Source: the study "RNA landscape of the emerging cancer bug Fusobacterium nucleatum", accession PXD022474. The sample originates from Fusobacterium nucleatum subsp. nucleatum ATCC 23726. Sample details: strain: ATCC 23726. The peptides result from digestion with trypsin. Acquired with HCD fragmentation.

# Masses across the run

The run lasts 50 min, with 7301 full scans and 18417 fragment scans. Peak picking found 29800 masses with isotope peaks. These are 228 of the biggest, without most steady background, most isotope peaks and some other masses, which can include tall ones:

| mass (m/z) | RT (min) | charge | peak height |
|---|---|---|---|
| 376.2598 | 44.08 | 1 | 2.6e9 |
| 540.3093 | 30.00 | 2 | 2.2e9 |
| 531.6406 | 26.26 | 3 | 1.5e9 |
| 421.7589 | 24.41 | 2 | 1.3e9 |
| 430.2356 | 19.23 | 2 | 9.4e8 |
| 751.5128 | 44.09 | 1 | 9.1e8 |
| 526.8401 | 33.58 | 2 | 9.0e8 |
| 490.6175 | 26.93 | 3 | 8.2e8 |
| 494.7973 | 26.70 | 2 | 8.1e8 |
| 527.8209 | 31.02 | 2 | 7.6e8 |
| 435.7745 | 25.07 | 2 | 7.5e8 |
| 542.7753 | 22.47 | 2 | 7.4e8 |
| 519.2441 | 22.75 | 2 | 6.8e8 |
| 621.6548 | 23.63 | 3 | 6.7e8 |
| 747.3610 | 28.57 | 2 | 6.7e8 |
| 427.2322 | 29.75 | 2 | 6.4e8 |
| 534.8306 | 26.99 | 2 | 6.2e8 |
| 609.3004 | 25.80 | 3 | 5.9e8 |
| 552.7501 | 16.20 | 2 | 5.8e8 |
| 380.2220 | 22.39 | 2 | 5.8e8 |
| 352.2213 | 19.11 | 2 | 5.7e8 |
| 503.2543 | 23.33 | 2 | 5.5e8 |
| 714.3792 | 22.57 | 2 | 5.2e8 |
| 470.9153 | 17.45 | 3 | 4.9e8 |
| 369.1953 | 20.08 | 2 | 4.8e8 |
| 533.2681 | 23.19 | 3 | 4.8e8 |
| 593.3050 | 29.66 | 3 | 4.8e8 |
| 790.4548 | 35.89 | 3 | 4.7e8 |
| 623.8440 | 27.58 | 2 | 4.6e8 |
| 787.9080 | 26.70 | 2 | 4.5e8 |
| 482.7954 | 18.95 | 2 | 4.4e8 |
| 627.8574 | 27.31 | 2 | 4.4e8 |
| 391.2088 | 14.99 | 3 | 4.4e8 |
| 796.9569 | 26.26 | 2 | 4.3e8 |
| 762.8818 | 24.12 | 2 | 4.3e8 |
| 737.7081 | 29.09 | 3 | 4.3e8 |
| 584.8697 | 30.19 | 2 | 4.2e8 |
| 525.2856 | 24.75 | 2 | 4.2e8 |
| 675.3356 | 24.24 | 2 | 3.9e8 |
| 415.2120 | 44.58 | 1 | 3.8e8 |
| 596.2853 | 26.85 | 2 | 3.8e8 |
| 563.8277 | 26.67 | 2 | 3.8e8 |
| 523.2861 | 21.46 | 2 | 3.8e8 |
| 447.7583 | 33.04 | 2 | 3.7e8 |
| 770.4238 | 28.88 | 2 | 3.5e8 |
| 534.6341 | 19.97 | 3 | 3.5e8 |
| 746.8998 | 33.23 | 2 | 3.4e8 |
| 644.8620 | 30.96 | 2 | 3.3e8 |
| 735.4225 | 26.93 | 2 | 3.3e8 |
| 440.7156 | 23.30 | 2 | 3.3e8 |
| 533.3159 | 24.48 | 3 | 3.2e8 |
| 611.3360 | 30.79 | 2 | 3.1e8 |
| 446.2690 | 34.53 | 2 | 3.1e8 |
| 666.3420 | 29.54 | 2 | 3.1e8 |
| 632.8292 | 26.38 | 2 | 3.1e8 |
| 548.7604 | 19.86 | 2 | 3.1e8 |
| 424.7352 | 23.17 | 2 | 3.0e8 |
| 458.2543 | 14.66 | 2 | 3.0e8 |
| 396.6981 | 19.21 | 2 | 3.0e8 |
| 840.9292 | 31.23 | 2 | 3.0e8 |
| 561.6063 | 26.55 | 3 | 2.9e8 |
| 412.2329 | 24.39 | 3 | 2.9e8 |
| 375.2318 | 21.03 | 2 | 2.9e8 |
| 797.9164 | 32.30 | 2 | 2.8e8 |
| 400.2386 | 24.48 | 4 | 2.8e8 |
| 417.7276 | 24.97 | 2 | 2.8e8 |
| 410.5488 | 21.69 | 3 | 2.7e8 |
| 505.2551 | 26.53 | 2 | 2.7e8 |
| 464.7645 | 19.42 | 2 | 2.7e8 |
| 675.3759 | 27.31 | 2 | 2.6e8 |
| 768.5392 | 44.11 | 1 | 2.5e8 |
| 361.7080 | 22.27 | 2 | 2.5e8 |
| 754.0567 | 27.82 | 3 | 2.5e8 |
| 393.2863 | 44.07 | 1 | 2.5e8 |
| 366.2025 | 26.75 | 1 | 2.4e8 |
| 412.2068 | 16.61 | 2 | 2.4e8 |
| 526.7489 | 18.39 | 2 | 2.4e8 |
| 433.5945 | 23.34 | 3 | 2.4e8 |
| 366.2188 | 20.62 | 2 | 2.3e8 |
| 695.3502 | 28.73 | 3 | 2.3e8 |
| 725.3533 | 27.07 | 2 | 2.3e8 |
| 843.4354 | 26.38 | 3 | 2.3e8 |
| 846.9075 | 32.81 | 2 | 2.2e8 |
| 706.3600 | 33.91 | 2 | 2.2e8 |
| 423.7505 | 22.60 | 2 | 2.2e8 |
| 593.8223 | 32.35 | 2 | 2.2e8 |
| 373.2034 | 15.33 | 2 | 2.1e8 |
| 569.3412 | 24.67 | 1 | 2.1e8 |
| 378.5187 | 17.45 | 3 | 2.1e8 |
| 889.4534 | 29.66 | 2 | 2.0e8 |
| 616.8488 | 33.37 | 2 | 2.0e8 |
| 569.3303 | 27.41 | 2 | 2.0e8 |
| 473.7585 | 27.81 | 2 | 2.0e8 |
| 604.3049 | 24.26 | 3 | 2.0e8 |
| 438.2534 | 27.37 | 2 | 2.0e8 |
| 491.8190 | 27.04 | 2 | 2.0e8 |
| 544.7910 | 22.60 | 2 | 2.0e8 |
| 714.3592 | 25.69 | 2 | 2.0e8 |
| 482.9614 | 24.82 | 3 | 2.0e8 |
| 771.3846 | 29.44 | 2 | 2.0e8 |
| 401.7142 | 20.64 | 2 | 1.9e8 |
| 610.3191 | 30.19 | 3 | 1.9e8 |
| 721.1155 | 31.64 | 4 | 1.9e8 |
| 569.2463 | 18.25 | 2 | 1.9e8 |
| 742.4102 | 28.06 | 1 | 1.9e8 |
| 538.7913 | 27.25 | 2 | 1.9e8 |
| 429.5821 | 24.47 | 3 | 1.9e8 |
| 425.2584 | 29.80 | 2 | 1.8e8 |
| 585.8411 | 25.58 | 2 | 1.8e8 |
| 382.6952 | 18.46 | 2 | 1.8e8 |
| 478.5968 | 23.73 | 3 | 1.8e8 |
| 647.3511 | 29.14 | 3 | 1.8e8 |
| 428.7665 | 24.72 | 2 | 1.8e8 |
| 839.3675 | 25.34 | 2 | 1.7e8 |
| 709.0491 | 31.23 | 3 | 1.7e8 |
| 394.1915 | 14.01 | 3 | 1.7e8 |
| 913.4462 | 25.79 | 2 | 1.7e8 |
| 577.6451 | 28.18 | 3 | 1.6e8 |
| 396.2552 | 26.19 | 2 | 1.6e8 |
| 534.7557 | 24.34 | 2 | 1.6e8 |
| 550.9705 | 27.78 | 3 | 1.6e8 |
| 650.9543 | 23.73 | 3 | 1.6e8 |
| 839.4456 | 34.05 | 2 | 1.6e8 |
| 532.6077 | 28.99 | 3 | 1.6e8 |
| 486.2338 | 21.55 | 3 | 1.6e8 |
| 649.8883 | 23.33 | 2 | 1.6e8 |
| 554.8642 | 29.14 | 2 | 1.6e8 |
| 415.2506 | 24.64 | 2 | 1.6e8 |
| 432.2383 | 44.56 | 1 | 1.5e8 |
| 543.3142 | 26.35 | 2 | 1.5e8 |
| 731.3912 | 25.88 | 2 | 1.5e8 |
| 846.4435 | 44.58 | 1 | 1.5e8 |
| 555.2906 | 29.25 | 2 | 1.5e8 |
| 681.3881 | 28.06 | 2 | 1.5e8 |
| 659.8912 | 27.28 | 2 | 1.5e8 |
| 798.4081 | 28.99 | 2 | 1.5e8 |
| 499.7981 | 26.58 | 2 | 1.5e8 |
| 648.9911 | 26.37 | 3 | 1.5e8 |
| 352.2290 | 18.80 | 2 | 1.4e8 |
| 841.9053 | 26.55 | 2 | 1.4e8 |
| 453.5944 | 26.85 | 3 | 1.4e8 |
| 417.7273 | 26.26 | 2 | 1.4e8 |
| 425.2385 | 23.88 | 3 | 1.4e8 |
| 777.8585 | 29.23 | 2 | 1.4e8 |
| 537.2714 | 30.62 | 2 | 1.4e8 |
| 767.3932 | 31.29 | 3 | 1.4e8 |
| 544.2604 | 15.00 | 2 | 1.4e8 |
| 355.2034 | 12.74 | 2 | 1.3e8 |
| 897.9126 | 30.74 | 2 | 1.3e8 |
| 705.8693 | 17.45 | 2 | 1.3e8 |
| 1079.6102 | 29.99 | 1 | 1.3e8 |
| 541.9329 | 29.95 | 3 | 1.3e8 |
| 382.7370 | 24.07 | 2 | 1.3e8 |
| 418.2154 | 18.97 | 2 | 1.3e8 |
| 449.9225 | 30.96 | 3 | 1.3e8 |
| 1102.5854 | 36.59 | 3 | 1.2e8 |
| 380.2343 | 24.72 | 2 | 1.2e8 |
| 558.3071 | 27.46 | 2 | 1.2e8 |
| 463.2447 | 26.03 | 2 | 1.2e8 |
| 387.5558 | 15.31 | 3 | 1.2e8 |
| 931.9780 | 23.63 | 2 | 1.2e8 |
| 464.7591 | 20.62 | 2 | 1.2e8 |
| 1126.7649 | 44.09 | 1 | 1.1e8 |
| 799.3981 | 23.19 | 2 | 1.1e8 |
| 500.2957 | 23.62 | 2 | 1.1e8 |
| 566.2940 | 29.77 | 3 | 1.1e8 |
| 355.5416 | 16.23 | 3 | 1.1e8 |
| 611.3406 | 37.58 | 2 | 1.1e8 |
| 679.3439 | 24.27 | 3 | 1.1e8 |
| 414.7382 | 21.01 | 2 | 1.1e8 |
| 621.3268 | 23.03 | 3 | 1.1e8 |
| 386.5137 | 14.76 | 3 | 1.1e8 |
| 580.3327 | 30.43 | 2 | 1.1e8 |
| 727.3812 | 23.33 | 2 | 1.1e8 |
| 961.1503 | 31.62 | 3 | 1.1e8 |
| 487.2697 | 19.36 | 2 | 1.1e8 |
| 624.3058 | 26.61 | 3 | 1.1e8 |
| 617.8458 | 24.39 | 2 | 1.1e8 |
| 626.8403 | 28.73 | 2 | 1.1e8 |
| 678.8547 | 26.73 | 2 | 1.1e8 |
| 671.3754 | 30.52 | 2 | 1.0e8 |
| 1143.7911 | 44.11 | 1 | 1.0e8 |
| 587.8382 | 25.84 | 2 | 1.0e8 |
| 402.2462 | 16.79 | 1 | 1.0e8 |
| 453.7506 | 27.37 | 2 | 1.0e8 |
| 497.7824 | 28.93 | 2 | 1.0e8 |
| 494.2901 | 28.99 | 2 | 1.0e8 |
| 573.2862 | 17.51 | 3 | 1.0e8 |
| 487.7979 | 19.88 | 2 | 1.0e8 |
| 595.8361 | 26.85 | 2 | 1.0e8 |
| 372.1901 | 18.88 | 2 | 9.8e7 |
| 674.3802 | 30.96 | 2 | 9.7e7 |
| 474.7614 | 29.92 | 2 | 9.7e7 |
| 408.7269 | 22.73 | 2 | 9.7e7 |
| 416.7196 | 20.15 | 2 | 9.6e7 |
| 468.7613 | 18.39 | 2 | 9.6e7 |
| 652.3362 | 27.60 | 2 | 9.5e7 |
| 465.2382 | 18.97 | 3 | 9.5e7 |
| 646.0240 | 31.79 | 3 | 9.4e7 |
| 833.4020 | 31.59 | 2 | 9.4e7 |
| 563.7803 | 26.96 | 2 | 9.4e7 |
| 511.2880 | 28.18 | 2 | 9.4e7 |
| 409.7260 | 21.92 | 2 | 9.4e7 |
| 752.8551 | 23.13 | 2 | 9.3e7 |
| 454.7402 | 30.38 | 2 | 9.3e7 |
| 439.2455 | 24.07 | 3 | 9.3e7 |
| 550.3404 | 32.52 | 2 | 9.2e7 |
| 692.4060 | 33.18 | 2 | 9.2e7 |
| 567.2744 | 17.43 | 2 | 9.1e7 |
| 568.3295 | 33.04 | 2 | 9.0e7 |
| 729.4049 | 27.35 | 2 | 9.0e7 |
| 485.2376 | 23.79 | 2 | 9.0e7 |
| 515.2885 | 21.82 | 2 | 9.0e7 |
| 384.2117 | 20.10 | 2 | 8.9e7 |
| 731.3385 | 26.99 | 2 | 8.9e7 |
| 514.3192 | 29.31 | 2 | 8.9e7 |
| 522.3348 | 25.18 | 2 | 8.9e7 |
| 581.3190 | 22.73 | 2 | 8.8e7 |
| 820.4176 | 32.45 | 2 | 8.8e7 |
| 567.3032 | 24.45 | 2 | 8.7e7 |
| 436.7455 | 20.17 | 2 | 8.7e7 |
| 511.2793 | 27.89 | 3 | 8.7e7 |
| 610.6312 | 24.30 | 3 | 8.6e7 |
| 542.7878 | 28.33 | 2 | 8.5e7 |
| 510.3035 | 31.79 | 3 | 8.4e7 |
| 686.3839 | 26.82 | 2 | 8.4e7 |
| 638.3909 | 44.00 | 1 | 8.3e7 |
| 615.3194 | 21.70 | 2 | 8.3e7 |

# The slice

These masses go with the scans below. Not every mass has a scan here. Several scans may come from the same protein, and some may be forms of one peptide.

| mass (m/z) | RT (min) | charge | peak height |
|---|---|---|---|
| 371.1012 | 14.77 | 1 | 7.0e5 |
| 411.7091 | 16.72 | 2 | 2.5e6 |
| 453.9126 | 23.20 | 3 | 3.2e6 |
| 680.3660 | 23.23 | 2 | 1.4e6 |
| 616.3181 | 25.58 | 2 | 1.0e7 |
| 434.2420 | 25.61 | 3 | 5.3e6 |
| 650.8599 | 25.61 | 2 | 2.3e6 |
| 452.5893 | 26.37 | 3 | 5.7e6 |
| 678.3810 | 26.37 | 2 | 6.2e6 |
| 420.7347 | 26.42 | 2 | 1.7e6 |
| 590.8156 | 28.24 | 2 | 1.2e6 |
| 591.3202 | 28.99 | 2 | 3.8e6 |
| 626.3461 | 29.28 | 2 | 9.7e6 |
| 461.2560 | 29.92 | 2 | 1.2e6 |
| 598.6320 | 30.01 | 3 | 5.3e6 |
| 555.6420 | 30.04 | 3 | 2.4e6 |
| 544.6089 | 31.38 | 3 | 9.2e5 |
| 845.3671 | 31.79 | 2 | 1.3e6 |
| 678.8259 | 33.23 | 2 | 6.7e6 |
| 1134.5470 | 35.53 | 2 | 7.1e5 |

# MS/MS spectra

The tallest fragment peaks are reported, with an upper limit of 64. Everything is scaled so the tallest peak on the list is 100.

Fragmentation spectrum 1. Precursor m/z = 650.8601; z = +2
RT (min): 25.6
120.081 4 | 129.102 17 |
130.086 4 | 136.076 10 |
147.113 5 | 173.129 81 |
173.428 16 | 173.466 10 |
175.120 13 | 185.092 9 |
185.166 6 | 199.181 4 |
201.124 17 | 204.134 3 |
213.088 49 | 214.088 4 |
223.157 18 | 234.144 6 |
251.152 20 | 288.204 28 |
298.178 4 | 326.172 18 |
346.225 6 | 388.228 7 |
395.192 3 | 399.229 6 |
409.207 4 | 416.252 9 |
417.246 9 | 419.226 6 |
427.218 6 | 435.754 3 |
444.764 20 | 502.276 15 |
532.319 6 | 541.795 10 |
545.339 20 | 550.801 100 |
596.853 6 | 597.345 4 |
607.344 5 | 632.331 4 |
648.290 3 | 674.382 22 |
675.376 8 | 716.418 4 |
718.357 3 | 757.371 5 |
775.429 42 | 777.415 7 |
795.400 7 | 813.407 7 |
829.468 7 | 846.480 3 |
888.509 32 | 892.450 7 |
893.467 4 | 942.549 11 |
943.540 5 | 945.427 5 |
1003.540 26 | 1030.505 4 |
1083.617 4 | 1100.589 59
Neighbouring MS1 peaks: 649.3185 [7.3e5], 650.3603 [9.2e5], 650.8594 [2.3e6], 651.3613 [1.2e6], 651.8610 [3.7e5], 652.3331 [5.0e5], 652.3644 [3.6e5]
Fragment assignments:
m/z 175.120: y1 +R
m/z 288.204: y2 +L
m/z 417.246: y3 +E
m/z 545.339: y4 +K
m/z 674.382: y5 +E
m/z 775.429: y6 +T
m/z 888.509: y7 +L
m/z 444.764: y7 2+
m/z 1003.540: y8 +D
m/z 502.276: y8 2+
m/z 1100.589: y9 +P
m/z 550.801: y9 2+
m/z 607.344: y10 2+ +L
m/z 201.124: b2 +SL
m/z 298.178: b3 +P
m/z 399.229: y3-H2O
m/z 435.754: y7-H2O 2+
m/z 541.795: y9-H2O 2+
m/z 395.192: b4-H2O
m/z 173.129: a2
m/z 185.092: internal PD-CO
m/z 213.088: internal PD
m/z 326.172: internal LPD
m/z 427.218: internal PDLT
Call: SLPDLTEKELR
Assignment confidence: 0.99
Protein: Putative phage tail component domain protein (HMPREF0397_1336, D5RDQ1)

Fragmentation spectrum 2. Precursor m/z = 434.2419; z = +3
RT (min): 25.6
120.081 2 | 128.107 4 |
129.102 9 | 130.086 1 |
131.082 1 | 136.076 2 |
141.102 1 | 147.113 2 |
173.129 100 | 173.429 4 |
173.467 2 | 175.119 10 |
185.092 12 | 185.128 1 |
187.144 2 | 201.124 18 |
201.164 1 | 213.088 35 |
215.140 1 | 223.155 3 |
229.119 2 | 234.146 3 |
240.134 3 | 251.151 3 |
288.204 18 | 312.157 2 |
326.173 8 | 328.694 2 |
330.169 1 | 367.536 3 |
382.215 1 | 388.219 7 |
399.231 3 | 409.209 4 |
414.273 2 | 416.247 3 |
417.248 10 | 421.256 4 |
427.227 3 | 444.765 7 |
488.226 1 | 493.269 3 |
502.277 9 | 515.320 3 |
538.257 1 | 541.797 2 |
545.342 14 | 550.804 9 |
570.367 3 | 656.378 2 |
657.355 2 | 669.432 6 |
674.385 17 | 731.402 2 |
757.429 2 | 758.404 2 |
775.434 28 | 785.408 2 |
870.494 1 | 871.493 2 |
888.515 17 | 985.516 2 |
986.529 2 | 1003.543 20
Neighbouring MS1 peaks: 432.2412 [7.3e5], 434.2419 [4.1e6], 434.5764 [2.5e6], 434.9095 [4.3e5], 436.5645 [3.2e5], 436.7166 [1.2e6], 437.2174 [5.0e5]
Same neutral mass as scan 1, in a different charge state and at about the same time. Recurring here: that scan's y4, y5, y6, y7, y7 2+, y8, y8 2+ and y9 2+.
Fragment assignments:
m/z 175.119: y1 +R
m/z 288.204: y2 +L
m/z 417.248: y3 +E
m/z 545.342: y4 +K
m/z 674.385: y5 +E
m/z 775.434: y6 +T
m/z 388.219: y6 2+
m/z 888.515: y7 +L
m/z 444.765: y7 2+
m/z 1003.543: y8 +D
m/z 502.277: y8 2+
m/z 550.804: y9 2+ +P
m/z 367.536: y9 3+
m/z 201.124: b2 +SL
m/z 399.231: y3-H2O
m/z 656.378: y5-H2O
m/z 657.355: y5-NH3
m/z 328.694: y5-H2O 2+
m/z 757.429: y6-H2O
m/z 758.404: y6-NH3
m/z 871.493: y7-NH3
m/z 986.529: y8-NH3
m/z 493.269: y8-H2O 2+
m/z 541.797: y9-H2O 2+
m/z 173.129: a2
m/z 185.092: internal PD-CO
m/z 187.144: internal LT-CO
m/z 213.088: internal PD
m/z 215.140: internal LT
m/z 229.119: internal DL
m/z 312.157: internal DLT-H2O
m/z 326.173: internal LPD
m/z 330.169: internal DLT
Call: SLPDLTEKELR
Assignment confidence: 0.99
Protein: Putative phage tail component domain protein (HMPREF0397_1336, D5RDQ1)

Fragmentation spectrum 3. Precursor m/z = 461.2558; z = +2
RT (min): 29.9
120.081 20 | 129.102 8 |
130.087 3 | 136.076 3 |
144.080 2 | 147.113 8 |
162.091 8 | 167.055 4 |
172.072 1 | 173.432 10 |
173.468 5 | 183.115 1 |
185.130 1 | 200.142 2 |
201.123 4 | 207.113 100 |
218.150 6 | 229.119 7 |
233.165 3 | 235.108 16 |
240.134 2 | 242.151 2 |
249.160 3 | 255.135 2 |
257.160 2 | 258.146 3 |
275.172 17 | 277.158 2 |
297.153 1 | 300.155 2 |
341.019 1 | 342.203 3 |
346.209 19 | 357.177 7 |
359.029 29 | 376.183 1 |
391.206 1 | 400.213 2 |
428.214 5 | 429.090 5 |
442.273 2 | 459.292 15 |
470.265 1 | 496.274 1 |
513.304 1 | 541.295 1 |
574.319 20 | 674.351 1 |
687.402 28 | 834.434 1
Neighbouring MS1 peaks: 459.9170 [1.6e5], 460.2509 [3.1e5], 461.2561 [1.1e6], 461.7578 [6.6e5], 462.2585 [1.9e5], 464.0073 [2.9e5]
Fragment assignments:
m/z 147.113: y1 +K
m/z 218.150: y2 +A
m/z 275.172: y3 +G
m/z 346.209: y4 +A
m/z 459.292: y5 +I
m/z 574.319: y6 +D
m/z 687.402: y7 +L
m/z 235.108: b2 +SF
m/z 129.102: y1-H2O
m/z 130.087: y1-NH3
m/z 201.123: y2-NH3
m/z 257.160: y3-H2O
m/z 258.146: y3-NH3
m/z 207.113: a2
m/z 185.130: internal IA
m/z 229.119: internal LD
m/z 242.151: internal IAG
m/z 300.155: internal DIA
m/z 342.203: internal LDI
m/z 357.177: internal DIAG
m/z 120.081: imm(F)
Call: SFLDIAGAK
Assignment confidence: 0.99
Protein: Aminotransferase (aspC, D5RCE4)

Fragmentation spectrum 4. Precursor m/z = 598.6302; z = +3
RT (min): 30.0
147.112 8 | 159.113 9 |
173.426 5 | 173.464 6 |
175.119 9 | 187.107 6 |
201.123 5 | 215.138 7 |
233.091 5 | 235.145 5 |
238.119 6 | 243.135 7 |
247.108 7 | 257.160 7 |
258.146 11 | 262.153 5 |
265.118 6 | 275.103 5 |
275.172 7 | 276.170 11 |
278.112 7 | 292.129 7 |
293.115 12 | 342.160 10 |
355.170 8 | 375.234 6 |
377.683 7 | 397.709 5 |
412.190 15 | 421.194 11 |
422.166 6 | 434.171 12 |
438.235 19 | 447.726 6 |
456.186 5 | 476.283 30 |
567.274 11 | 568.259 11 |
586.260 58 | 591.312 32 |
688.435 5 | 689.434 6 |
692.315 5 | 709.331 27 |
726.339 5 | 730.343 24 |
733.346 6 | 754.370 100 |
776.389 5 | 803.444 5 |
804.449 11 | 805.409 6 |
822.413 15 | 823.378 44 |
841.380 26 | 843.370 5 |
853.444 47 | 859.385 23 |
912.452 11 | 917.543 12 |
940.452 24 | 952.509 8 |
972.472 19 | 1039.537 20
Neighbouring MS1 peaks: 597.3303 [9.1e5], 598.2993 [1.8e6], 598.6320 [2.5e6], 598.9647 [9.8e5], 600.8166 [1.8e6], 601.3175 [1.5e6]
Fragment assignments:
m/z 147.112: y1 +K
m/z 275.172: y2 +Q
m/z 438.235: y3 +Y
m/z 567.274: y4 +E
m/z 730.343: y5 +Y
m/z 859.385: y6 +E
m/z 972.472: y7 +L
m/z 276.170: b2 +FK
m/z 709.331: b6
m/z 355.170: b6 2+
m/z 822.413: b7 +I
m/z 257.160: y2-H2O
m/z 258.146: y2-NH3
m/z 841.380: y6-H2O
m/z 421.194: y6-H2O 2+
m/z 434.171: internal FGND
Call: FKFGNDILEYEYQK
Assignment confidence: 0.99
Protein: Putative phage tail component domain protein (HMPREF0397_1336, D5RDQ1)
Likely also present: GREGADPASVVYDTLSR, charge 3, m/z 598.30; its peaks: y1 175.119, y2 262.153, y3 375.234, y4 476.283, b6 586.260, y5 591.312, y6 754.370, y7 853.444, b10 940.452, y8 952.509, y9 1039.537

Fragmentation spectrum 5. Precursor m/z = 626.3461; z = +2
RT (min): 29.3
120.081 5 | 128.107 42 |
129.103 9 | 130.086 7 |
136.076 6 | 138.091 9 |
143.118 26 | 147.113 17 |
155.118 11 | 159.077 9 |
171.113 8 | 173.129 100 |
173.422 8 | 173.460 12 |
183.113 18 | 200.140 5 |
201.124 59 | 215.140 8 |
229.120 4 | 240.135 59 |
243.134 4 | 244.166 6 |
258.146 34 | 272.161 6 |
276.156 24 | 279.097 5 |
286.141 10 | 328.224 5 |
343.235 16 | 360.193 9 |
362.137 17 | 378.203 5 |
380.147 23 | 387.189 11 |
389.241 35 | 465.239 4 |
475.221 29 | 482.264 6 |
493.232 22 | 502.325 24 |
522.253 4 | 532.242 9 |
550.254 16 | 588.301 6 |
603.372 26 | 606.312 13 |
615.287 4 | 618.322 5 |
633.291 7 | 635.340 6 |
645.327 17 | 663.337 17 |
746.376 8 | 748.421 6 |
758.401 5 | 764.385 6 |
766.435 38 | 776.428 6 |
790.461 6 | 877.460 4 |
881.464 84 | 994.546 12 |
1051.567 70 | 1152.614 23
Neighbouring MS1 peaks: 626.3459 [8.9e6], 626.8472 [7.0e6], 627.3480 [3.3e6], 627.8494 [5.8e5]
Fragment assignments:
m/z 147.113: y1 +K
m/z 276.156: y2 +E
m/z 389.241: y3 +I
m/z 502.325: y4 +L
m/z 603.372: y5 +T
m/z 766.435: y6 +Y
m/z 881.464: y7 +D
m/z 994.546: y8 +I
m/z 1051.567: y9 +G
m/z 1152.614: y10 +T
m/z 201.124: b2 +VT
m/z 258.146: b3 +G
m/z 129.103: y1-H2O
m/z 130.086: y1-NH3
m/z 748.421: y6-H2O
m/z 183.113: b2-H2O
m/z 240.135: b3-H2O
m/z 173.129: a2
m/z 143.118: internal GI-CO
m/z 159.077: internal TG
m/z 171.113: internal GI
m/z 215.140: internal TL
m/z 229.120: internal ID
m/z 243.134: internal IE
m/z 272.161: internal TGI
m/z 279.097: internal DY
m/z 286.141: internal GID
m/z 328.224: internal TLI
m/z 360.193: internal YTL-H2O
m/z 362.137: internal DYT-H2O
m/z 378.203: internal YTL
m/z 380.147: internal DYT
m/z 387.189: internal TGID
m/z 493.232: internal IDYT
m/z 136.076: imm(Y)
Call: VTGIDYTLIEK
Assignment confidence: 0.99
Protein: Putative phage tail component domain protein (HMPREF0397_1336, D5RDQ1)

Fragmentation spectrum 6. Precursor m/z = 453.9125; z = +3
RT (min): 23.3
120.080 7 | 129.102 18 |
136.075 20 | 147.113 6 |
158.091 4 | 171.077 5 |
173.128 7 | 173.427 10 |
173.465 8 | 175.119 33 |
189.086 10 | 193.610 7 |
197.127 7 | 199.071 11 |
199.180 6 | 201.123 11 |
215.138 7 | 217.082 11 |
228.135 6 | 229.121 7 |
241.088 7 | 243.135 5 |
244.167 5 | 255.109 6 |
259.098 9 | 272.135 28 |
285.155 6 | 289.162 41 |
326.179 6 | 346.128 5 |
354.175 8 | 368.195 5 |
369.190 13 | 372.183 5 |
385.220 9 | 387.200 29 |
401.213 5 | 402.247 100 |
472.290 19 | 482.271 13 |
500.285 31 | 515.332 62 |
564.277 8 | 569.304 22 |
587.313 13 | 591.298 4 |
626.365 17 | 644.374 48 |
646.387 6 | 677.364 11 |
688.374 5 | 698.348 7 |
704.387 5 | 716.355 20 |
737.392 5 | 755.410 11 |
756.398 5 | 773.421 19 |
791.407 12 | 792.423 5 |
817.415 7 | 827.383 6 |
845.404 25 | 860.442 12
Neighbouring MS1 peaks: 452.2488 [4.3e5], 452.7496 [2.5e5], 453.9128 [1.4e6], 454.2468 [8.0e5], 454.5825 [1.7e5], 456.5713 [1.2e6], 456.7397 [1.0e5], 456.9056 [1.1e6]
Fragment assignments:
m/z 175.119: y1 +R
m/z 289.162: y2 +N
m/z 402.247: y3 +I
m/z 515.332: y4 +I
m/z 644.374: y5 +E
m/z 773.421: y6 +E
m/z 860.442: y7 +S
m/z 387.200: b5
m/z 500.285: b6 +I
m/z 587.313: b7 +S
m/z 716.355: b8 +E
m/z 845.404: b9 +E
m/z 158.091: y1-NH3
m/z 272.135: y2-NH3
m/z 385.220: y3-NH3
m/z 626.365: y5-H2O
m/z 755.410: y6-H2O
m/z 756.398: y6-NH3
m/z 369.190: b5-H2O
m/z 482.271: b6-H2O
m/z 569.304: b7-H2O
m/z 285.155: b7-H2O 2+
m/z 698.348: b8-H2O
m/z 827.383: b9-H2O
m/z 472.290: a6
m/z 173.128: internal SI-CO
m/z 189.086: internal SE-CO
m/z 199.071: internal SE-H2O
m/z 201.123: internal SI
m/z 215.138: internal EI-CO
m/z 217.082: internal SE
m/z 228.135: internal IN
m/z 243.135: internal EI
Call: KGGGSISEEIINR
Assignment confidence: 0.99
Protein: Putative phage tail component domain protein (HMPREF0397_1336, D5RDQ1)

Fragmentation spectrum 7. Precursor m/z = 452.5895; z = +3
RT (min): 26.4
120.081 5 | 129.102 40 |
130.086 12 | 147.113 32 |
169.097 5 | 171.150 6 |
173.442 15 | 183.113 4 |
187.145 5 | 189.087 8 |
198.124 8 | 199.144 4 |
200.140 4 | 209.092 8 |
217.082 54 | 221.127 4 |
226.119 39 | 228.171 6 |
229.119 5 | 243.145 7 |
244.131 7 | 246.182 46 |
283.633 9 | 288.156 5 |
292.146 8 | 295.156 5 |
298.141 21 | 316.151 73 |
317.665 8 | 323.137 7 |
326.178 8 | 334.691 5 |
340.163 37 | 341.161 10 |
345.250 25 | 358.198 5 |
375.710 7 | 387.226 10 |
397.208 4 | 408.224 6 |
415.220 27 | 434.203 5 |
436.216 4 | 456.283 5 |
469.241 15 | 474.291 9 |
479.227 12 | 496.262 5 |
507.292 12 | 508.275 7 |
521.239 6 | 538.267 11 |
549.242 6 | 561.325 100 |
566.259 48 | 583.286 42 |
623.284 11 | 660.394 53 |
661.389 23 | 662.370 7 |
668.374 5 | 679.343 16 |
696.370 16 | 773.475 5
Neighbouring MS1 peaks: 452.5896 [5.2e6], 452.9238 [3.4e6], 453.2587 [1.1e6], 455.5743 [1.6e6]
Fragment assignments:
m/z 147.113: y1 +K
m/z 246.182: y2 +V
m/z 345.250: y3 +V
m/z 474.291: y4 +E
m/z 561.325: y5 +S
m/z 660.394: y6 +V
m/z 773.475: y7 +L
m/z 244.131: b2 +DK
m/z 469.241: b4 +PQ
m/z 583.286: b5 +N
m/z 292.146: b5 2+
m/z 696.370: b6 +L
m/z 129.102: y1-H2O
m/z 130.086: y1-NH3
m/z 228.171: y2-H2O
m/z 456.283: y4-H2O
m/z 226.119: b2-H2O
m/z 566.259: b5-NH3
m/z 283.633: b5-NH3 2+
m/z 679.343: b6-NH3
m/z 668.374: a6
m/z 171.150: internal VV-CO
m/z 189.087: internal SE-CO
m/z 199.144: internal VV
m/z 217.082: internal SE
m/z 229.119: internal EV
m/z 298.141: internal VSE-H2O
m/z 316.151: internal VSE
m/z 340.163: internal PQN
m/z 415.220: internal VSEV
Call: DKPQNLVSEVVK
Assignment confidence: 0.99
Protein: Putative phage tail component domain protein (HMPREF0397_1336, D5RDQ1)

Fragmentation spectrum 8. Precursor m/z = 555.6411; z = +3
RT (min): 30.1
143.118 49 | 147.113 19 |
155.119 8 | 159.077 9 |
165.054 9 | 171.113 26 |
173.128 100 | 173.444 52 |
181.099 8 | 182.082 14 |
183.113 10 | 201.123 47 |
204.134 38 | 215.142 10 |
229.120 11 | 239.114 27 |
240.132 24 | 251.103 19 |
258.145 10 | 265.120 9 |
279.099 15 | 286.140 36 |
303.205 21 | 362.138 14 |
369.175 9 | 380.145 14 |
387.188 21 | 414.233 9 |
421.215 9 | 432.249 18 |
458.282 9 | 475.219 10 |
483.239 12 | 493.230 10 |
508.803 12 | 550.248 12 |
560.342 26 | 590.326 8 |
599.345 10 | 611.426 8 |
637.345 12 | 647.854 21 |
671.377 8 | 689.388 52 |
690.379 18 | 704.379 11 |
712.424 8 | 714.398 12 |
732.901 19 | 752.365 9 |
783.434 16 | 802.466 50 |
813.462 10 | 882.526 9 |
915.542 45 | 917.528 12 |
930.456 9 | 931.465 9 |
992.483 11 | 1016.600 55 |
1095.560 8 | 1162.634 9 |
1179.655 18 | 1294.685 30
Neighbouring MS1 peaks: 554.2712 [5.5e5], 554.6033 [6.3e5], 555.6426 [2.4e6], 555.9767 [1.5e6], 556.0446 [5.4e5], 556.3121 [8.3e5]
Compared with scan 5, the neutral mass is about 413.22 Da heavier. The peaks in common include that scan's b2, b3 and y1. Moved by the same mass: scan 5's y2 to 689.388 (y6 here), y3 to 802.466 (y7 here), y4 to 915.542 (y8 here), y5 to 1016.600 (y9 here), y6 to 1179.655 (y10 here).
Fragment assignments:
m/z 147.113: y1 +K
m/z 204.134: y2 +G
m/z 303.205: y3 +V
m/z 432.249: y4 +E
m/z 560.342: y5 +K
m/z 689.388: y6 +E
m/z 802.466: y7 +I
m/z 915.542: y8 +L
m/z 458.282: y8 2+
m/z 1016.600: y9 +T
m/z 508.803: y9 2+
m/z 1179.655: y10 +Y
m/z 590.326: y10 2+
m/z 1294.685: y11 +D
m/z 647.854: y11 2+
m/z 704.379: y12 2+ +I
m/z 732.901: y13 2+ +G
m/z 783.434: y14 2+ +T
m/z 201.123: b2 +VT
m/z 258.145: b3 +G
m/z 414.233: y4-H2O
m/z 671.377: y6-H2O
m/z 1162.634: y10-NH3
m/z 183.113: b2-H2O
m/z 240.132: b3-H2O
m/z 173.128: a2
m/z 143.118: internal GI-CO
m/z 159.077: internal TG
m/z 171.113: internal GI
m/z 229.120: internal ID
m/z 251.103: internal DY-CO
m/z 265.120: internal YT
m/z 279.099: internal DY
m/z 286.140: internal GID
m/z 362.138: internal DYT-H2O
m/z 369.175: internal EKE-H2O
m/z 380.145: internal DYT
m/z 387.188: internal EKE
m/z 493.230: internal IDYT
Call: VTGIDYTLIEKEVGK
Assignment confidence: 0.99
Protein: Putative phage tail component domain protein (HMPREF0397_1336, D5RDQ1)

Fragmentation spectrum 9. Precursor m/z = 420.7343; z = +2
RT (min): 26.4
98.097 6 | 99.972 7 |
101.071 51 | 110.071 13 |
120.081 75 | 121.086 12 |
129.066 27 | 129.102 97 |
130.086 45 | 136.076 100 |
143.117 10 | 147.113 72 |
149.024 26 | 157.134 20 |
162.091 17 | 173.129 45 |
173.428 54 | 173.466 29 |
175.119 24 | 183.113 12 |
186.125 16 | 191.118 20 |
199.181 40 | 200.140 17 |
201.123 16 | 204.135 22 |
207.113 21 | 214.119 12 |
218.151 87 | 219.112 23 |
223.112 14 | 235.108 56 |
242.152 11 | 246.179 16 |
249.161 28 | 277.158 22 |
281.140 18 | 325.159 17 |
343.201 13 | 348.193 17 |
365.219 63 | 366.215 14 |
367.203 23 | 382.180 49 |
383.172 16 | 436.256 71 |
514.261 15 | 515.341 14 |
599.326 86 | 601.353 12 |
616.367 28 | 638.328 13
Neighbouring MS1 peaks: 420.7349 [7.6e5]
Fragment assignments:
m/z 147.113: y1 +K
m/z 218.151: y2 +A
m/z 365.219: y3 +F
m/z 436.256: y4 +A
m/z 599.326: y5 +Y
m/z 129.066: b2 +GA
m/z 242.152: b3 +I
m/z 129.102: y1-H2O
m/z 130.086: y1-NH3
m/z 200.140: y2-H2O
m/z 201.123: y2-NH3
m/z 348.193: y3-NH3
m/z 101.071: a2
m/z 191.118: internal AF-CO
m/z 207.113: internal YA-CO
m/z 219.112: internal AF
m/z 235.108: internal YA
m/z 249.161: internal IY-CO
m/z 277.158: internal IY
m/z 382.180: internal YAF
m/z 120.081: imm(F)
m/z 136.076: imm(Y)
m/z 121.086: imm(F) isotope
Call: GAIYAFAK
Assignment confidence: 0.99
Protein: Aminotransferase (aspC, D5RCE4)

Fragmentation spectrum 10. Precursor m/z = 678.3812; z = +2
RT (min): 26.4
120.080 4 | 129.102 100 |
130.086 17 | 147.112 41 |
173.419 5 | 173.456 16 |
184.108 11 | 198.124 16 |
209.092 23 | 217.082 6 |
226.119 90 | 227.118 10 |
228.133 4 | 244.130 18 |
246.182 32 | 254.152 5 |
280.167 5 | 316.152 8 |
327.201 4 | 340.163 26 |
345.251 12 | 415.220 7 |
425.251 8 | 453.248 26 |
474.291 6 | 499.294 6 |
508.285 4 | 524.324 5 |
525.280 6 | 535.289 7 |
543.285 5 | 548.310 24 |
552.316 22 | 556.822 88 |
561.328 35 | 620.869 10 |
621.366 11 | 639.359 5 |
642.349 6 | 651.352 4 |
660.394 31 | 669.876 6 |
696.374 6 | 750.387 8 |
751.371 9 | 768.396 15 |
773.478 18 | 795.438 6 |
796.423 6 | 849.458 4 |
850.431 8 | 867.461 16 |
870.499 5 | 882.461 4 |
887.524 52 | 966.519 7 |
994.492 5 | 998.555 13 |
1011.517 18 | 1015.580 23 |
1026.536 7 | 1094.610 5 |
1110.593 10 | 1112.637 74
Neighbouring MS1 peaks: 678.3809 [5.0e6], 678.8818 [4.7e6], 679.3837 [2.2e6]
Same neutral mass as scan 7, at another charge and at about the same time. The peaks in common include that scan's b6, y1, y2, y3, y4, y5, y6 and y7.
Fragment assignments:
m/z 147.112: y1 +K
m/z 246.182: y2 +V
m/z 345.251: y3 +V
m/z 474.291: y4 +E
m/z 561.328: y5 +S
m/z 660.394: y6 +V
m/z 773.478: y7 +L
m/z 887.524: y8 +N
m/z 1015.580: y9 +Q
m/z 1112.637: y10 +P
m/z 556.822: y10 2+
m/z 620.869: y11 2+ +K
m/z 244.130: b2 +DK
m/z 696.374: b6
m/z 795.438: b7 +V
m/z 882.461: b8 +S
m/z 1011.517: b9 +E
m/z 1110.593: b10 +V
m/z 129.102: y1-H2O
m/z 130.086: y1-NH3
m/z 870.499: y8-NH3
m/z 998.555: y9-NH3
m/z 499.294: y9-H2O 2+
m/z 1094.610: y10-H2O
m/z 548.310: y10-NH3 2+
m/z 226.119: b2-H2O
m/z 994.492: b9-NH3
m/z 669.876: prec-NH3 2+
m/z 217.082: internal SE
m/z 228.133: internal NL
m/z 316.152: internal VSE
m/z 327.201: internal NLV
m/z 340.163: internal PQN
m/z 415.220: internal VSEV
m/z 453.248: internal PQNL
m/z 552.316: internal PQNLV
m/z 621.366: y11 2+ isotope
Call: DKPQNLVSEVVK
Assignment confidence: 0.99
Protein: Putative phage tail component domain protein (HMPREF0397_1336, D5RDQ1)

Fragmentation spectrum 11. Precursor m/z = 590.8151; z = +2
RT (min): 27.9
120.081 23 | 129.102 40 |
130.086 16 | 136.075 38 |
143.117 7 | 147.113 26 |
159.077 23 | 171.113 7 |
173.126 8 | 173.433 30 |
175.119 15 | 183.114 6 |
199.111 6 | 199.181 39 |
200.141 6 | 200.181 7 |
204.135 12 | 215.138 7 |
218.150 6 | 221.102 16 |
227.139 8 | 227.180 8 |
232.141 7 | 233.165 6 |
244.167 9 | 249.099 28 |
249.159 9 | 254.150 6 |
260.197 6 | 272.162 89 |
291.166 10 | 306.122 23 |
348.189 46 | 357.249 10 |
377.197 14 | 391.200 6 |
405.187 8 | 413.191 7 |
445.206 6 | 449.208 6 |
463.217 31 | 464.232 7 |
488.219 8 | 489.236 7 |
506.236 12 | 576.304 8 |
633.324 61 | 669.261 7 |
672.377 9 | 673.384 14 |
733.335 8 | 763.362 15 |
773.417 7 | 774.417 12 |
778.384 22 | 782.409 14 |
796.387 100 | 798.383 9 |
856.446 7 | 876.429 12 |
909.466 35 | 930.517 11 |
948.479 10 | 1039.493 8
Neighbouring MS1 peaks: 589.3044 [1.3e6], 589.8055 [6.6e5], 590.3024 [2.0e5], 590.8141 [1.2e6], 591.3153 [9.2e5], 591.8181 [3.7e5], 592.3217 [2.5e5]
Fragment assignments:
m/z 147.113: y1 +K
m/z 204.135: y2 +G
m/z 291.166: y3 +S
m/z 348.189: y4 +G
m/z 463.217: y5 +N[+0.9840]
m/z 576.304: y6 +I
m/z 633.324: y7 +G
m/z 796.387: y8 +Y
m/z 909.466: y9 +I
m/z 159.077: b2 +TG
m/z 272.162: b3 +L
m/z 129.102: y1-H2O
m/z 130.086: y1-NH3
m/z 445.206: y5-H2O
m/z 254.150: b3-H2O
m/z 244.167: a3
m/z 143.117: internal GL-CO
m/z 171.113: internal GL
m/z 449.208: internal YGIN[+0.9840]
m/z 136.075: imm(Y)
Call: TGLIYGIN[+0.9840]GSGK
Assignment confidence: 0.99
Protein: Putative phage tail component domain protein (HMPREF0397_1336, D5RDQ1)

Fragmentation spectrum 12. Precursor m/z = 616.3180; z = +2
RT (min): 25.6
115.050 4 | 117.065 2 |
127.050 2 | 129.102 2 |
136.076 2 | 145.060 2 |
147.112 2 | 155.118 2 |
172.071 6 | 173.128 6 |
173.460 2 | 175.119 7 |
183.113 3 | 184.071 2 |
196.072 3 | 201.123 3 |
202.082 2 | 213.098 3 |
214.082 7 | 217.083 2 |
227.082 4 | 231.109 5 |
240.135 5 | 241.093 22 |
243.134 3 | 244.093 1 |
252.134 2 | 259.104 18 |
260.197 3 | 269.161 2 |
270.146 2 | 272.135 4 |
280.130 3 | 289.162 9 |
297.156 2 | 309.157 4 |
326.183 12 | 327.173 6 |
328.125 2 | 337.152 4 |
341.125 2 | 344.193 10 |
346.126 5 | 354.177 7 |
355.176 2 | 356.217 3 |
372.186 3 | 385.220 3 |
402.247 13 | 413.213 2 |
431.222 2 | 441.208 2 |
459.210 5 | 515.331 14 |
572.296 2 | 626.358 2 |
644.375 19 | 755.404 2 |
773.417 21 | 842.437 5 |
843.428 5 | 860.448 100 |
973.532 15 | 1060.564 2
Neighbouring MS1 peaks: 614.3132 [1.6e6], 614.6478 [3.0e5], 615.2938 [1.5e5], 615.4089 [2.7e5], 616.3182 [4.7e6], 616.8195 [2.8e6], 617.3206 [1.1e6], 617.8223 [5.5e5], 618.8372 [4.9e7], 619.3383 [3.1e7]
Against scan 6, the neutral mass is about 128.09 Da lighter. Shared peaks include scan 6's y1, y2, y3, y4, y5, y6 and y7. Moved by the same mass: scan 6's b5 to 259.104 (b4 here), b6 to 372.186 (b5 here).
Fragment assignments:
m/z 175.119: y1 +R
m/z 289.162: y2 +N
m/z 402.247: y3 +I
m/z 515.331: y4 +I
m/z 644.375: y5 +E
m/z 773.417: y6 +E
m/z 860.448: y7 +S
m/z 973.532: y8 +I
m/z 1060.564: y9 +S
m/z 115.050: b2 +GG
m/z 172.071: b3 +G
m/z 259.104: b4 +S
m/z 372.186: b5 +I
m/z 272.135: y2-NH3
m/z 385.220: y3-NH3
m/z 626.358: y5-H2O
m/z 755.404: y6-H2O
m/z 842.437: y7-H2O
m/z 843.428: y7-NH3
m/z 241.093: b4-H2O
m/z 354.177: b5-H2O
m/z 441.208: b6-H2O
m/z 231.109: a4
m/z 344.193: a5
m/z 117.065: internal GS-CO
m/z 127.050: internal GS-H2O
m/z 145.060: internal GS
m/z 173.128: internal SI-CO
m/z 183.113: internal SI-H2O
m/z 184.071: internal GGS-H2O
m/z 201.123: internal SI
m/z 202.082: internal GGS
m/z 217.083: internal SE
m/z 243.134: internal EI
m/z 346.126: internal SEE
m/z 356.217: internal EII
m/z 459.210: internal ISEE
Call: GGGSISEEIINR
Assignment confidence: 0.99
Protein: Putative phage tail component domain protein (HMPREF0397_1336, D5RDQ1)

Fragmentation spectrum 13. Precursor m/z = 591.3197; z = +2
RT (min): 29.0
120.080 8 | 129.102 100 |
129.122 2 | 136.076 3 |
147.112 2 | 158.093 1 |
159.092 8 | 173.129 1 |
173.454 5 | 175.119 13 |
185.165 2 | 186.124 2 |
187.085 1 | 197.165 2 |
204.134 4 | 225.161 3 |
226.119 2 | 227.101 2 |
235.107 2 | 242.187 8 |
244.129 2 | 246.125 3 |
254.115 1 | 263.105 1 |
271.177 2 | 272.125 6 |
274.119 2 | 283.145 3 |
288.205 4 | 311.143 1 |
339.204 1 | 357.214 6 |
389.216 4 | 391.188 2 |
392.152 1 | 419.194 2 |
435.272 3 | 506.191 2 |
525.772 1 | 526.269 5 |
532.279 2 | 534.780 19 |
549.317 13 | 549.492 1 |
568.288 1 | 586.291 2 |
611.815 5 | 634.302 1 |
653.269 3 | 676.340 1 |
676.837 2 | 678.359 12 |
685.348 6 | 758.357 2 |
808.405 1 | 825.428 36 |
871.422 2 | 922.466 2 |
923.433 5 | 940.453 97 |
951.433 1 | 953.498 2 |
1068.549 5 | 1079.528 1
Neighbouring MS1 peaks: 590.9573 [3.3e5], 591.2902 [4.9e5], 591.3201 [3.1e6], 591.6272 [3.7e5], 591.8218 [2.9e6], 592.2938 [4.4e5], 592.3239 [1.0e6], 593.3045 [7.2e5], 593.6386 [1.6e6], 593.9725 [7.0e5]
Fragment assignments:
m/z 175.119: y1 +R
m/z 288.205: y2 +L
m/z 435.272: y3 +F
m/z 549.317: y4 +N
m/z 678.359: y5 +E
m/z 825.428: y6 +F
m/z 940.453: y7 +D
m/z 1068.549: y8 +K
m/z 534.780: y8 2+
m/z 242.187: b2 +LK
m/z 357.214: b3 +D
m/z 158.093: y1-NH3
m/z 271.177: y2-NH3
m/z 808.405: y6-NH3
m/z 923.433: y7-NH3
m/z 525.772: y8-H2O 2+
m/z 526.269: y8-NH3 2+
m/z 225.161: b2-NH3
m/z 339.204: b3-H2O
m/z 244.129: b4-NH3 2+
m/z 235.107: internal DF-CO
m/z 263.105: internal DF
m/z 506.191: internal DFEN
m/z 120.080: imm(F)
Call: LKDFENFLR
Assignment confidence: 0.99
Protein: Putative phage tail component domain protein (HMPREF0397_1336, D5RDQ1)

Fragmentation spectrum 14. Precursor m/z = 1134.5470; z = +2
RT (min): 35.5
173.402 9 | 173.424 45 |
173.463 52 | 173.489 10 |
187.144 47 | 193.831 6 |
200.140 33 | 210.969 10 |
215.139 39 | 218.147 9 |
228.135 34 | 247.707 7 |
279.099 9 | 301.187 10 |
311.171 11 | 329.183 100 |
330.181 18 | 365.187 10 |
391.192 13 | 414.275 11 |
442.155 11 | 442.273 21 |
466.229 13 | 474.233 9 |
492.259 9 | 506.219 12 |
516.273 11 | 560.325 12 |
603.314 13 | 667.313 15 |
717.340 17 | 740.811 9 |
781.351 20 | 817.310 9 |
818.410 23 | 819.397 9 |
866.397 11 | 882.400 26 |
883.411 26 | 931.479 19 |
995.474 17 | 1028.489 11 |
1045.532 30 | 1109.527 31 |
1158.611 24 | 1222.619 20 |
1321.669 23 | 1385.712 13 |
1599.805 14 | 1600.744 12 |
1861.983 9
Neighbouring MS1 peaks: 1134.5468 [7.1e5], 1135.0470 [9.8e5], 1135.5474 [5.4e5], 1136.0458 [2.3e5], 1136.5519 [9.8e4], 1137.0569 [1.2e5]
Fragment assignments:
m/z 218.147: y2 +AK
m/z 365.187: y3 +M[+15.9949]
m/z 466.229: y4 +T
m/z 667.313: y6 +SN
m/z 781.351: y7 +N
m/z 882.400: y8 +T
m/z 995.474: y9 +L
m/z 1109.527: y10 +N
m/z 1222.619: y11 +L
m/z 215.139: b2 +TI
m/z 329.183: b3 +N
m/z 442.273: b4 +L
m/z 883.411: b7 +YDY
m/z 200.140: y2-H2O
m/z 603.314: y6-CH4SO
m/z 931.479: y9-CH4SO
m/z 1045.532: y10-CH4SO
m/z 1158.611: y11-CH4SO
m/z 1321.669: y12-CH4SO
m/z 311.171: b3-H2O
m/z 866.397: b7-NH3
m/z 1028.489: b8-H2O
m/z 187.144: a2
m/z 301.187: a3
m/z 414.275: a4
m/z 228.135: internal IN
m/z 279.099: internal YD
Call: TINLYDYYLNLTNSNTM[+15.9949]AK
Assignment confidence: 0.99
Protein: Putative phage tail component domain protein (HMPREF0397_1336, D5RDQ1)

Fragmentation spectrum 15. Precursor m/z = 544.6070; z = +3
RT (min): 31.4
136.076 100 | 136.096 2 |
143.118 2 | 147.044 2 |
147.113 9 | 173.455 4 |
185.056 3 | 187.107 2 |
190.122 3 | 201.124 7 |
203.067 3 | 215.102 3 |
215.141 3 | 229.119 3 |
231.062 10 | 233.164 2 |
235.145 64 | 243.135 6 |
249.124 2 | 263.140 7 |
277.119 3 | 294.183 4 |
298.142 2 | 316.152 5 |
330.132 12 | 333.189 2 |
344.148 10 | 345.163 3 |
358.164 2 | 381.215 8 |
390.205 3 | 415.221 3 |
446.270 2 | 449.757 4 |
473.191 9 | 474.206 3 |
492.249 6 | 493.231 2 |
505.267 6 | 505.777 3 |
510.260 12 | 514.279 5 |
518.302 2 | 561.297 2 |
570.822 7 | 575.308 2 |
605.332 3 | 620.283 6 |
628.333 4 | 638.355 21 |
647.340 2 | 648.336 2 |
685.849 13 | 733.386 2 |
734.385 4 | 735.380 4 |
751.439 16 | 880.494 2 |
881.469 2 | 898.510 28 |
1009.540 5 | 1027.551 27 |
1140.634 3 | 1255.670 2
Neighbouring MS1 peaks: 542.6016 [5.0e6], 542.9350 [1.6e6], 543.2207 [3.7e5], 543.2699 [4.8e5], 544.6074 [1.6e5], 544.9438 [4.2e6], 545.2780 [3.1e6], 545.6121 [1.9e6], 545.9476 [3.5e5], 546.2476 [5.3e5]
Fragment assignments:
m/z 333.189: y3 +ASR
m/z 446.270: y4 +I
m/z 575.308: y5 +E
m/z 648.336: b6
m/z 316.152: b6-NH3 2+
Call: FKSGEVDFFEIASR
Assignment confidence: 0.90
Protein: Putative phage tail component domain protein (HMPREF0397_1336, D5RDQ1)
Likely also present: YVDDIEFIKESFK, charge 3, m/z 544.94; its peaks: y1 147.113, b2 263.140, y2 294.183, y3 381.215, y4 510.260, y5 638.355, y6 751.439, y7 898.510, y8 1027.551, y9 1140.634

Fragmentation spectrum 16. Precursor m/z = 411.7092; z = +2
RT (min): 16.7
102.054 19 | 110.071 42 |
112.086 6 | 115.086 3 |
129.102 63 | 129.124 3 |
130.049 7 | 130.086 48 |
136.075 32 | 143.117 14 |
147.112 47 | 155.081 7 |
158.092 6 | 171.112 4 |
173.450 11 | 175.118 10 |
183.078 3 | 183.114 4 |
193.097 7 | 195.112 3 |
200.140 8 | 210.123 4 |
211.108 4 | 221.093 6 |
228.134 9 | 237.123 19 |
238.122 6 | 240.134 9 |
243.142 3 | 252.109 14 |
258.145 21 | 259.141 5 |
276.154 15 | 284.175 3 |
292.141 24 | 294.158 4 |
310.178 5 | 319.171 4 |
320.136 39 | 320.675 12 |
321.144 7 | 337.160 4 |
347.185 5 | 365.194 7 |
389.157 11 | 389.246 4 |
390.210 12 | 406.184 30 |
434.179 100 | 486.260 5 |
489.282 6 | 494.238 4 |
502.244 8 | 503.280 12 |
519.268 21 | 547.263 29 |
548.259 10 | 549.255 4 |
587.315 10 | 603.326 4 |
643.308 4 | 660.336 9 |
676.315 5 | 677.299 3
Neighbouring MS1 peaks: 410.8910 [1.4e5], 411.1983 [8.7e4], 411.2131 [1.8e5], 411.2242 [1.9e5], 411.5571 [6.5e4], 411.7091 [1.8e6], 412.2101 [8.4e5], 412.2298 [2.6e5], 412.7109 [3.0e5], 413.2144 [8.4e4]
Fragment assignments:
m/z 147.112: y1 +K
m/z 276.154: y2 +E
m/z 389.246: y3 +L
m/z 503.280: y4 +N
m/z 320.675: y5 2+ +H
m/z 183.078: b2 +[-17.0265]-QA
m/z 320.136: b3 +H
m/z 434.179: b4 +N
m/z 547.263: b5 +L
m/z 676.315: b6 +E
m/z 129.102: y1-H2O
m/z 130.086: y1-NH3
m/z 258.145: y2-H2O
m/z 486.260: y4-NH3
m/z 243.142: y4-H2O 2+
m/z 347.185: y6-H2O 2+
m/z 155.081: a2
m/z 292.141: a3
m/z 406.184: a4
m/z 519.268: a5
m/z 200.140: internal NL-CO
m/z 228.134: internal NL
m/z 252.109: internal HN
m/z 365.194: internal HNL
m/z 494.238: internal HNLE
m/z 102.054: imm(E)
m/z 110.071: imm(H)
Call: [-17.0265]-QAHNLEK
Assignment confidence: 0.95
Protein: Putative phage tail component domain protein (HMPREF0397_1336, D5RDQ1)
Likely also present: YGNVAGSR, charge 2, m/z 412.21; its peaks: y1 175.118, b2 221.093, y3 319.171, y4 390.210, y5 489.282, y6 603.326

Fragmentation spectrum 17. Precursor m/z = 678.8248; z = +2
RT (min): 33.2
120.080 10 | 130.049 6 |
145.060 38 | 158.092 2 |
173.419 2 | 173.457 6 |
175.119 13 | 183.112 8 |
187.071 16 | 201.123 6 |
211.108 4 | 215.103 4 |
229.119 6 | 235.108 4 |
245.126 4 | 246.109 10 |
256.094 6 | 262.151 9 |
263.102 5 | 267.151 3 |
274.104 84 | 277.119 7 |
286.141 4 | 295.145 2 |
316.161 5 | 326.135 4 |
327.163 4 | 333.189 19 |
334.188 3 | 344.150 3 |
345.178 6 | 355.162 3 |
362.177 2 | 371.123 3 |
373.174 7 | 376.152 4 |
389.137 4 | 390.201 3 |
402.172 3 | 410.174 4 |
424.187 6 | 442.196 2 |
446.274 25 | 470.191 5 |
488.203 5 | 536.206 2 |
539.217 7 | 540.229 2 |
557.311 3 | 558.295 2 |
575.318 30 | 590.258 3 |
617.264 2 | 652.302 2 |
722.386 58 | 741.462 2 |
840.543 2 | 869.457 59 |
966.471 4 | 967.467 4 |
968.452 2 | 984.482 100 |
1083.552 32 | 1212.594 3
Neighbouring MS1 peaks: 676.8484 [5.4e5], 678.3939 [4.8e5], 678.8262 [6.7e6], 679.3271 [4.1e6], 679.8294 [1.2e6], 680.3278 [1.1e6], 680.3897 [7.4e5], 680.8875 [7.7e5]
Relative to scan 15, this peptide measures about 275.16 Da lighter. The peaks in common include scan 15's y3, y4 and y5. Moved by the same mass: that scan's b6 to 373.174 (b4 here).
Fragment assignments:
m/z 175.119: y1 +R
m/z 262.151: y2 +S
m/z 333.189: y3 +A
m/z 446.274: y4 +I
m/z 575.318: y5 +E
m/z 722.386: y6 +F
m/z 869.457: y7 +F
m/z 984.482: y8 +D
m/z 1083.552: y9 +V
m/z 1212.594: y10 +E
m/z 145.060: b2 +SG
m/z 274.104: b3 +E
m/z 373.174: b4 +V
m/z 488.203: b5 +D
m/z 158.092: y1-NH3
m/z 245.126: y2-NH3
m/z 316.161: y3-NH3
m/z 557.311: y5-H2O
m/z 558.295: y5-NH3
m/z 966.471: y8-H2O
m/z 256.094: b3-H2O
m/z 355.162: b4-H2O
m/z 470.191: b5-H2O
m/z 617.264: b6-H2O
m/z 246.109: a3
m/z 345.178: a4
m/z 187.071: internal GE
m/z 201.123: internal EV-CO
m/z 211.108: internal EV-H2O
m/z 215.103: internal VD
m/z 229.119: internal EV
m/z 235.108: internal DF-CO
m/z 263.102: internal DF
m/z 267.151: internal FF-CO
m/z 277.119: internal FE
m/z 286.141: internal GEV
m/z 295.145: internal FF
m/z 390.201: internal FEI
m/z 410.174: internal DFF
m/z 424.187: internal FFE
m/z 539.217: internal DFFE
m/z 120.080: imm(F)
Call: SGEVDFFEIASR
Assignment confidence: 0.99
Protein: Putative phage tail component domain protein (HMPREF0397_1336, D5RDQ1)

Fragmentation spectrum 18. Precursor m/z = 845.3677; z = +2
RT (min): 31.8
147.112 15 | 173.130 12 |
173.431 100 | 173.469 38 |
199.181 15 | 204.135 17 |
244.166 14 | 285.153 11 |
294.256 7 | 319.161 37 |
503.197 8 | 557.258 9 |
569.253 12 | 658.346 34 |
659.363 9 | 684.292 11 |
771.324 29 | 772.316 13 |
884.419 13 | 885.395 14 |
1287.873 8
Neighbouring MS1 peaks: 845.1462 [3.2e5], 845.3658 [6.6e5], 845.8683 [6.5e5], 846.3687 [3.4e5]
Fragment assignments: none made
Call: no confident match

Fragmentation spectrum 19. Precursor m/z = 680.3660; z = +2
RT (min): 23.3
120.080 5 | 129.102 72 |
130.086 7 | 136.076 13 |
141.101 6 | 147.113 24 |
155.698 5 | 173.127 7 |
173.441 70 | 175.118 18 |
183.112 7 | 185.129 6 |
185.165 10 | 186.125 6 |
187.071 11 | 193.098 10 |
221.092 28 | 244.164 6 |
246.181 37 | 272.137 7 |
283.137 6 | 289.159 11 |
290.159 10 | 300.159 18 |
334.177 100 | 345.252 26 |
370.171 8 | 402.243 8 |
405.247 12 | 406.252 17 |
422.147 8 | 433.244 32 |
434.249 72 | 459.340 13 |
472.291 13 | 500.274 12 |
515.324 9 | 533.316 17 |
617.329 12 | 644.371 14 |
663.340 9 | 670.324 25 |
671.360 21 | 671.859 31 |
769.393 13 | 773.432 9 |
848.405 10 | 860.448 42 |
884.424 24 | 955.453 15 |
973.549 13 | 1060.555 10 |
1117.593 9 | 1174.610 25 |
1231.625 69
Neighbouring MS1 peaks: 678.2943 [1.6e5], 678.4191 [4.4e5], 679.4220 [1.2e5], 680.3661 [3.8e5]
Same neutral mass as scan 6, at another charge and at about the same time. Shared peaks include that scan's b6, y1, y2, y3, y4, y5 and y7.
Fragment assignments:
m/z 175.118: y1 +R
m/z 289.159: y2 +N
m/z 402.243: y3 +I
m/z 515.324: y4 +I
m/z 644.371: y5 +E
m/z 860.448: y7 +SE
m/z 973.549: y8 +I
m/z 1060.555: y9 +S
m/z 1117.593: y10 +G
m/z 1174.610: y11 +G
m/z 1231.625: y12 +G
m/z 186.125: b2 +KG
m/z 500.274: b6
m/z 272.137: y2-NH3
m/z 283.137: b4-NH3
m/z 370.171: b5-NH3
m/z 671.360: prec-H2O 2+
m/z 671.859: prec-NH3 2+
Call: KGGGSISEEIINR
Assignment confidence: 0.99
Protein: Putative phage tail component domain protein (HMPREF0397_1336, D5RDQ1)

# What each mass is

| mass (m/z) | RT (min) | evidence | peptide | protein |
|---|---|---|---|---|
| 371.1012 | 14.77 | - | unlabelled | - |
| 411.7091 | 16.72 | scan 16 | [-17.0265]-QAHNLEK | Putative phage tail component domain protein (D5RDQ1) |
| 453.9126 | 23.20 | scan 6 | KGGGSISEEIINR | Putative phage tail component domain protein (D5RDQ1) |
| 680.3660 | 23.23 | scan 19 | KGGGSISEEIINR | Putative phage tail component domain protein (D5RDQ1) |
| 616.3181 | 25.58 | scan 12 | GGGSISEEIINR | Putative phage tail component domain protein (D5RDQ1) |
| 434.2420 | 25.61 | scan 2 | SLPDLTEKELR | Putative phage tail component domain protein (D5RDQ1) |
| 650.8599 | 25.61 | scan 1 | SLPDLTEKELR | Putative phage tail component domain protein (D5RDQ1) |
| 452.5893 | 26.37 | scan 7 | DKPQNLVSEVVK | Putative phage tail component domain protein (D5RDQ1) |
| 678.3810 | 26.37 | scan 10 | DKPQNLVSEVVK | Putative phage tail component domain protein (D5RDQ1) |
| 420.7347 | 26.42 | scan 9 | GAIYAFAK | aspC |
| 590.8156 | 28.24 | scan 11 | TGLIYGIN[+0.9840]GSGK | Putative phage tail component domain protein (D5RDQ1) |
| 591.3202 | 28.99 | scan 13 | LKDFENFLR | Putative phage tail component domain protein (D5RDQ1) |
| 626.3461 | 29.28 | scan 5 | VTGIDYTLIEK | Putative phage tail component domain protein (D5RDQ1) |
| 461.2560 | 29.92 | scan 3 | SFLDIAGAK | aspC |
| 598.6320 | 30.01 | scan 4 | FKFGNDILEYEYQK | Putative phage tail component domain protein (D5RDQ1) |
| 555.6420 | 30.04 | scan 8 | VTGIDYTLIEKEVGK | Putative phage tail component domain protein (D5RDQ1) |
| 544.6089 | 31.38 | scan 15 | FKSGEVDFFEIASR | Putative phage tail component domain protein (D5RDQ1) |
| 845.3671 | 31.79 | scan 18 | unlabelled | - |
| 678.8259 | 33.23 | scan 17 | SGEVDFFEIASR | Putative phage tail component domain protein (D5RDQ1) |
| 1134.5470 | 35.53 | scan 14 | TINLYDYYLNLTNSNTM[+15.9949]AK | Putative phage tail component domain protein (D5RDQ1) |

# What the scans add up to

- Scans 1, 2, 4, 5, 6, 7, 8, 10, 11, 12, 13, 14, 15, 16, 17 and 19: 13 peptides of Putative phage tail component domain protein (HMPREF0397_1336, D5RDQ1). These scans cover residues 41-52, 72-90, 95-120, 206-218, 221-244, 252-265 and 344-361 of its 370 residues.
- Scans 3 and 9: 2 peptides of Aminotransferase (aspC, D5RCE4). These scans cover residues 127-135 and 319-326 of its 396 residues.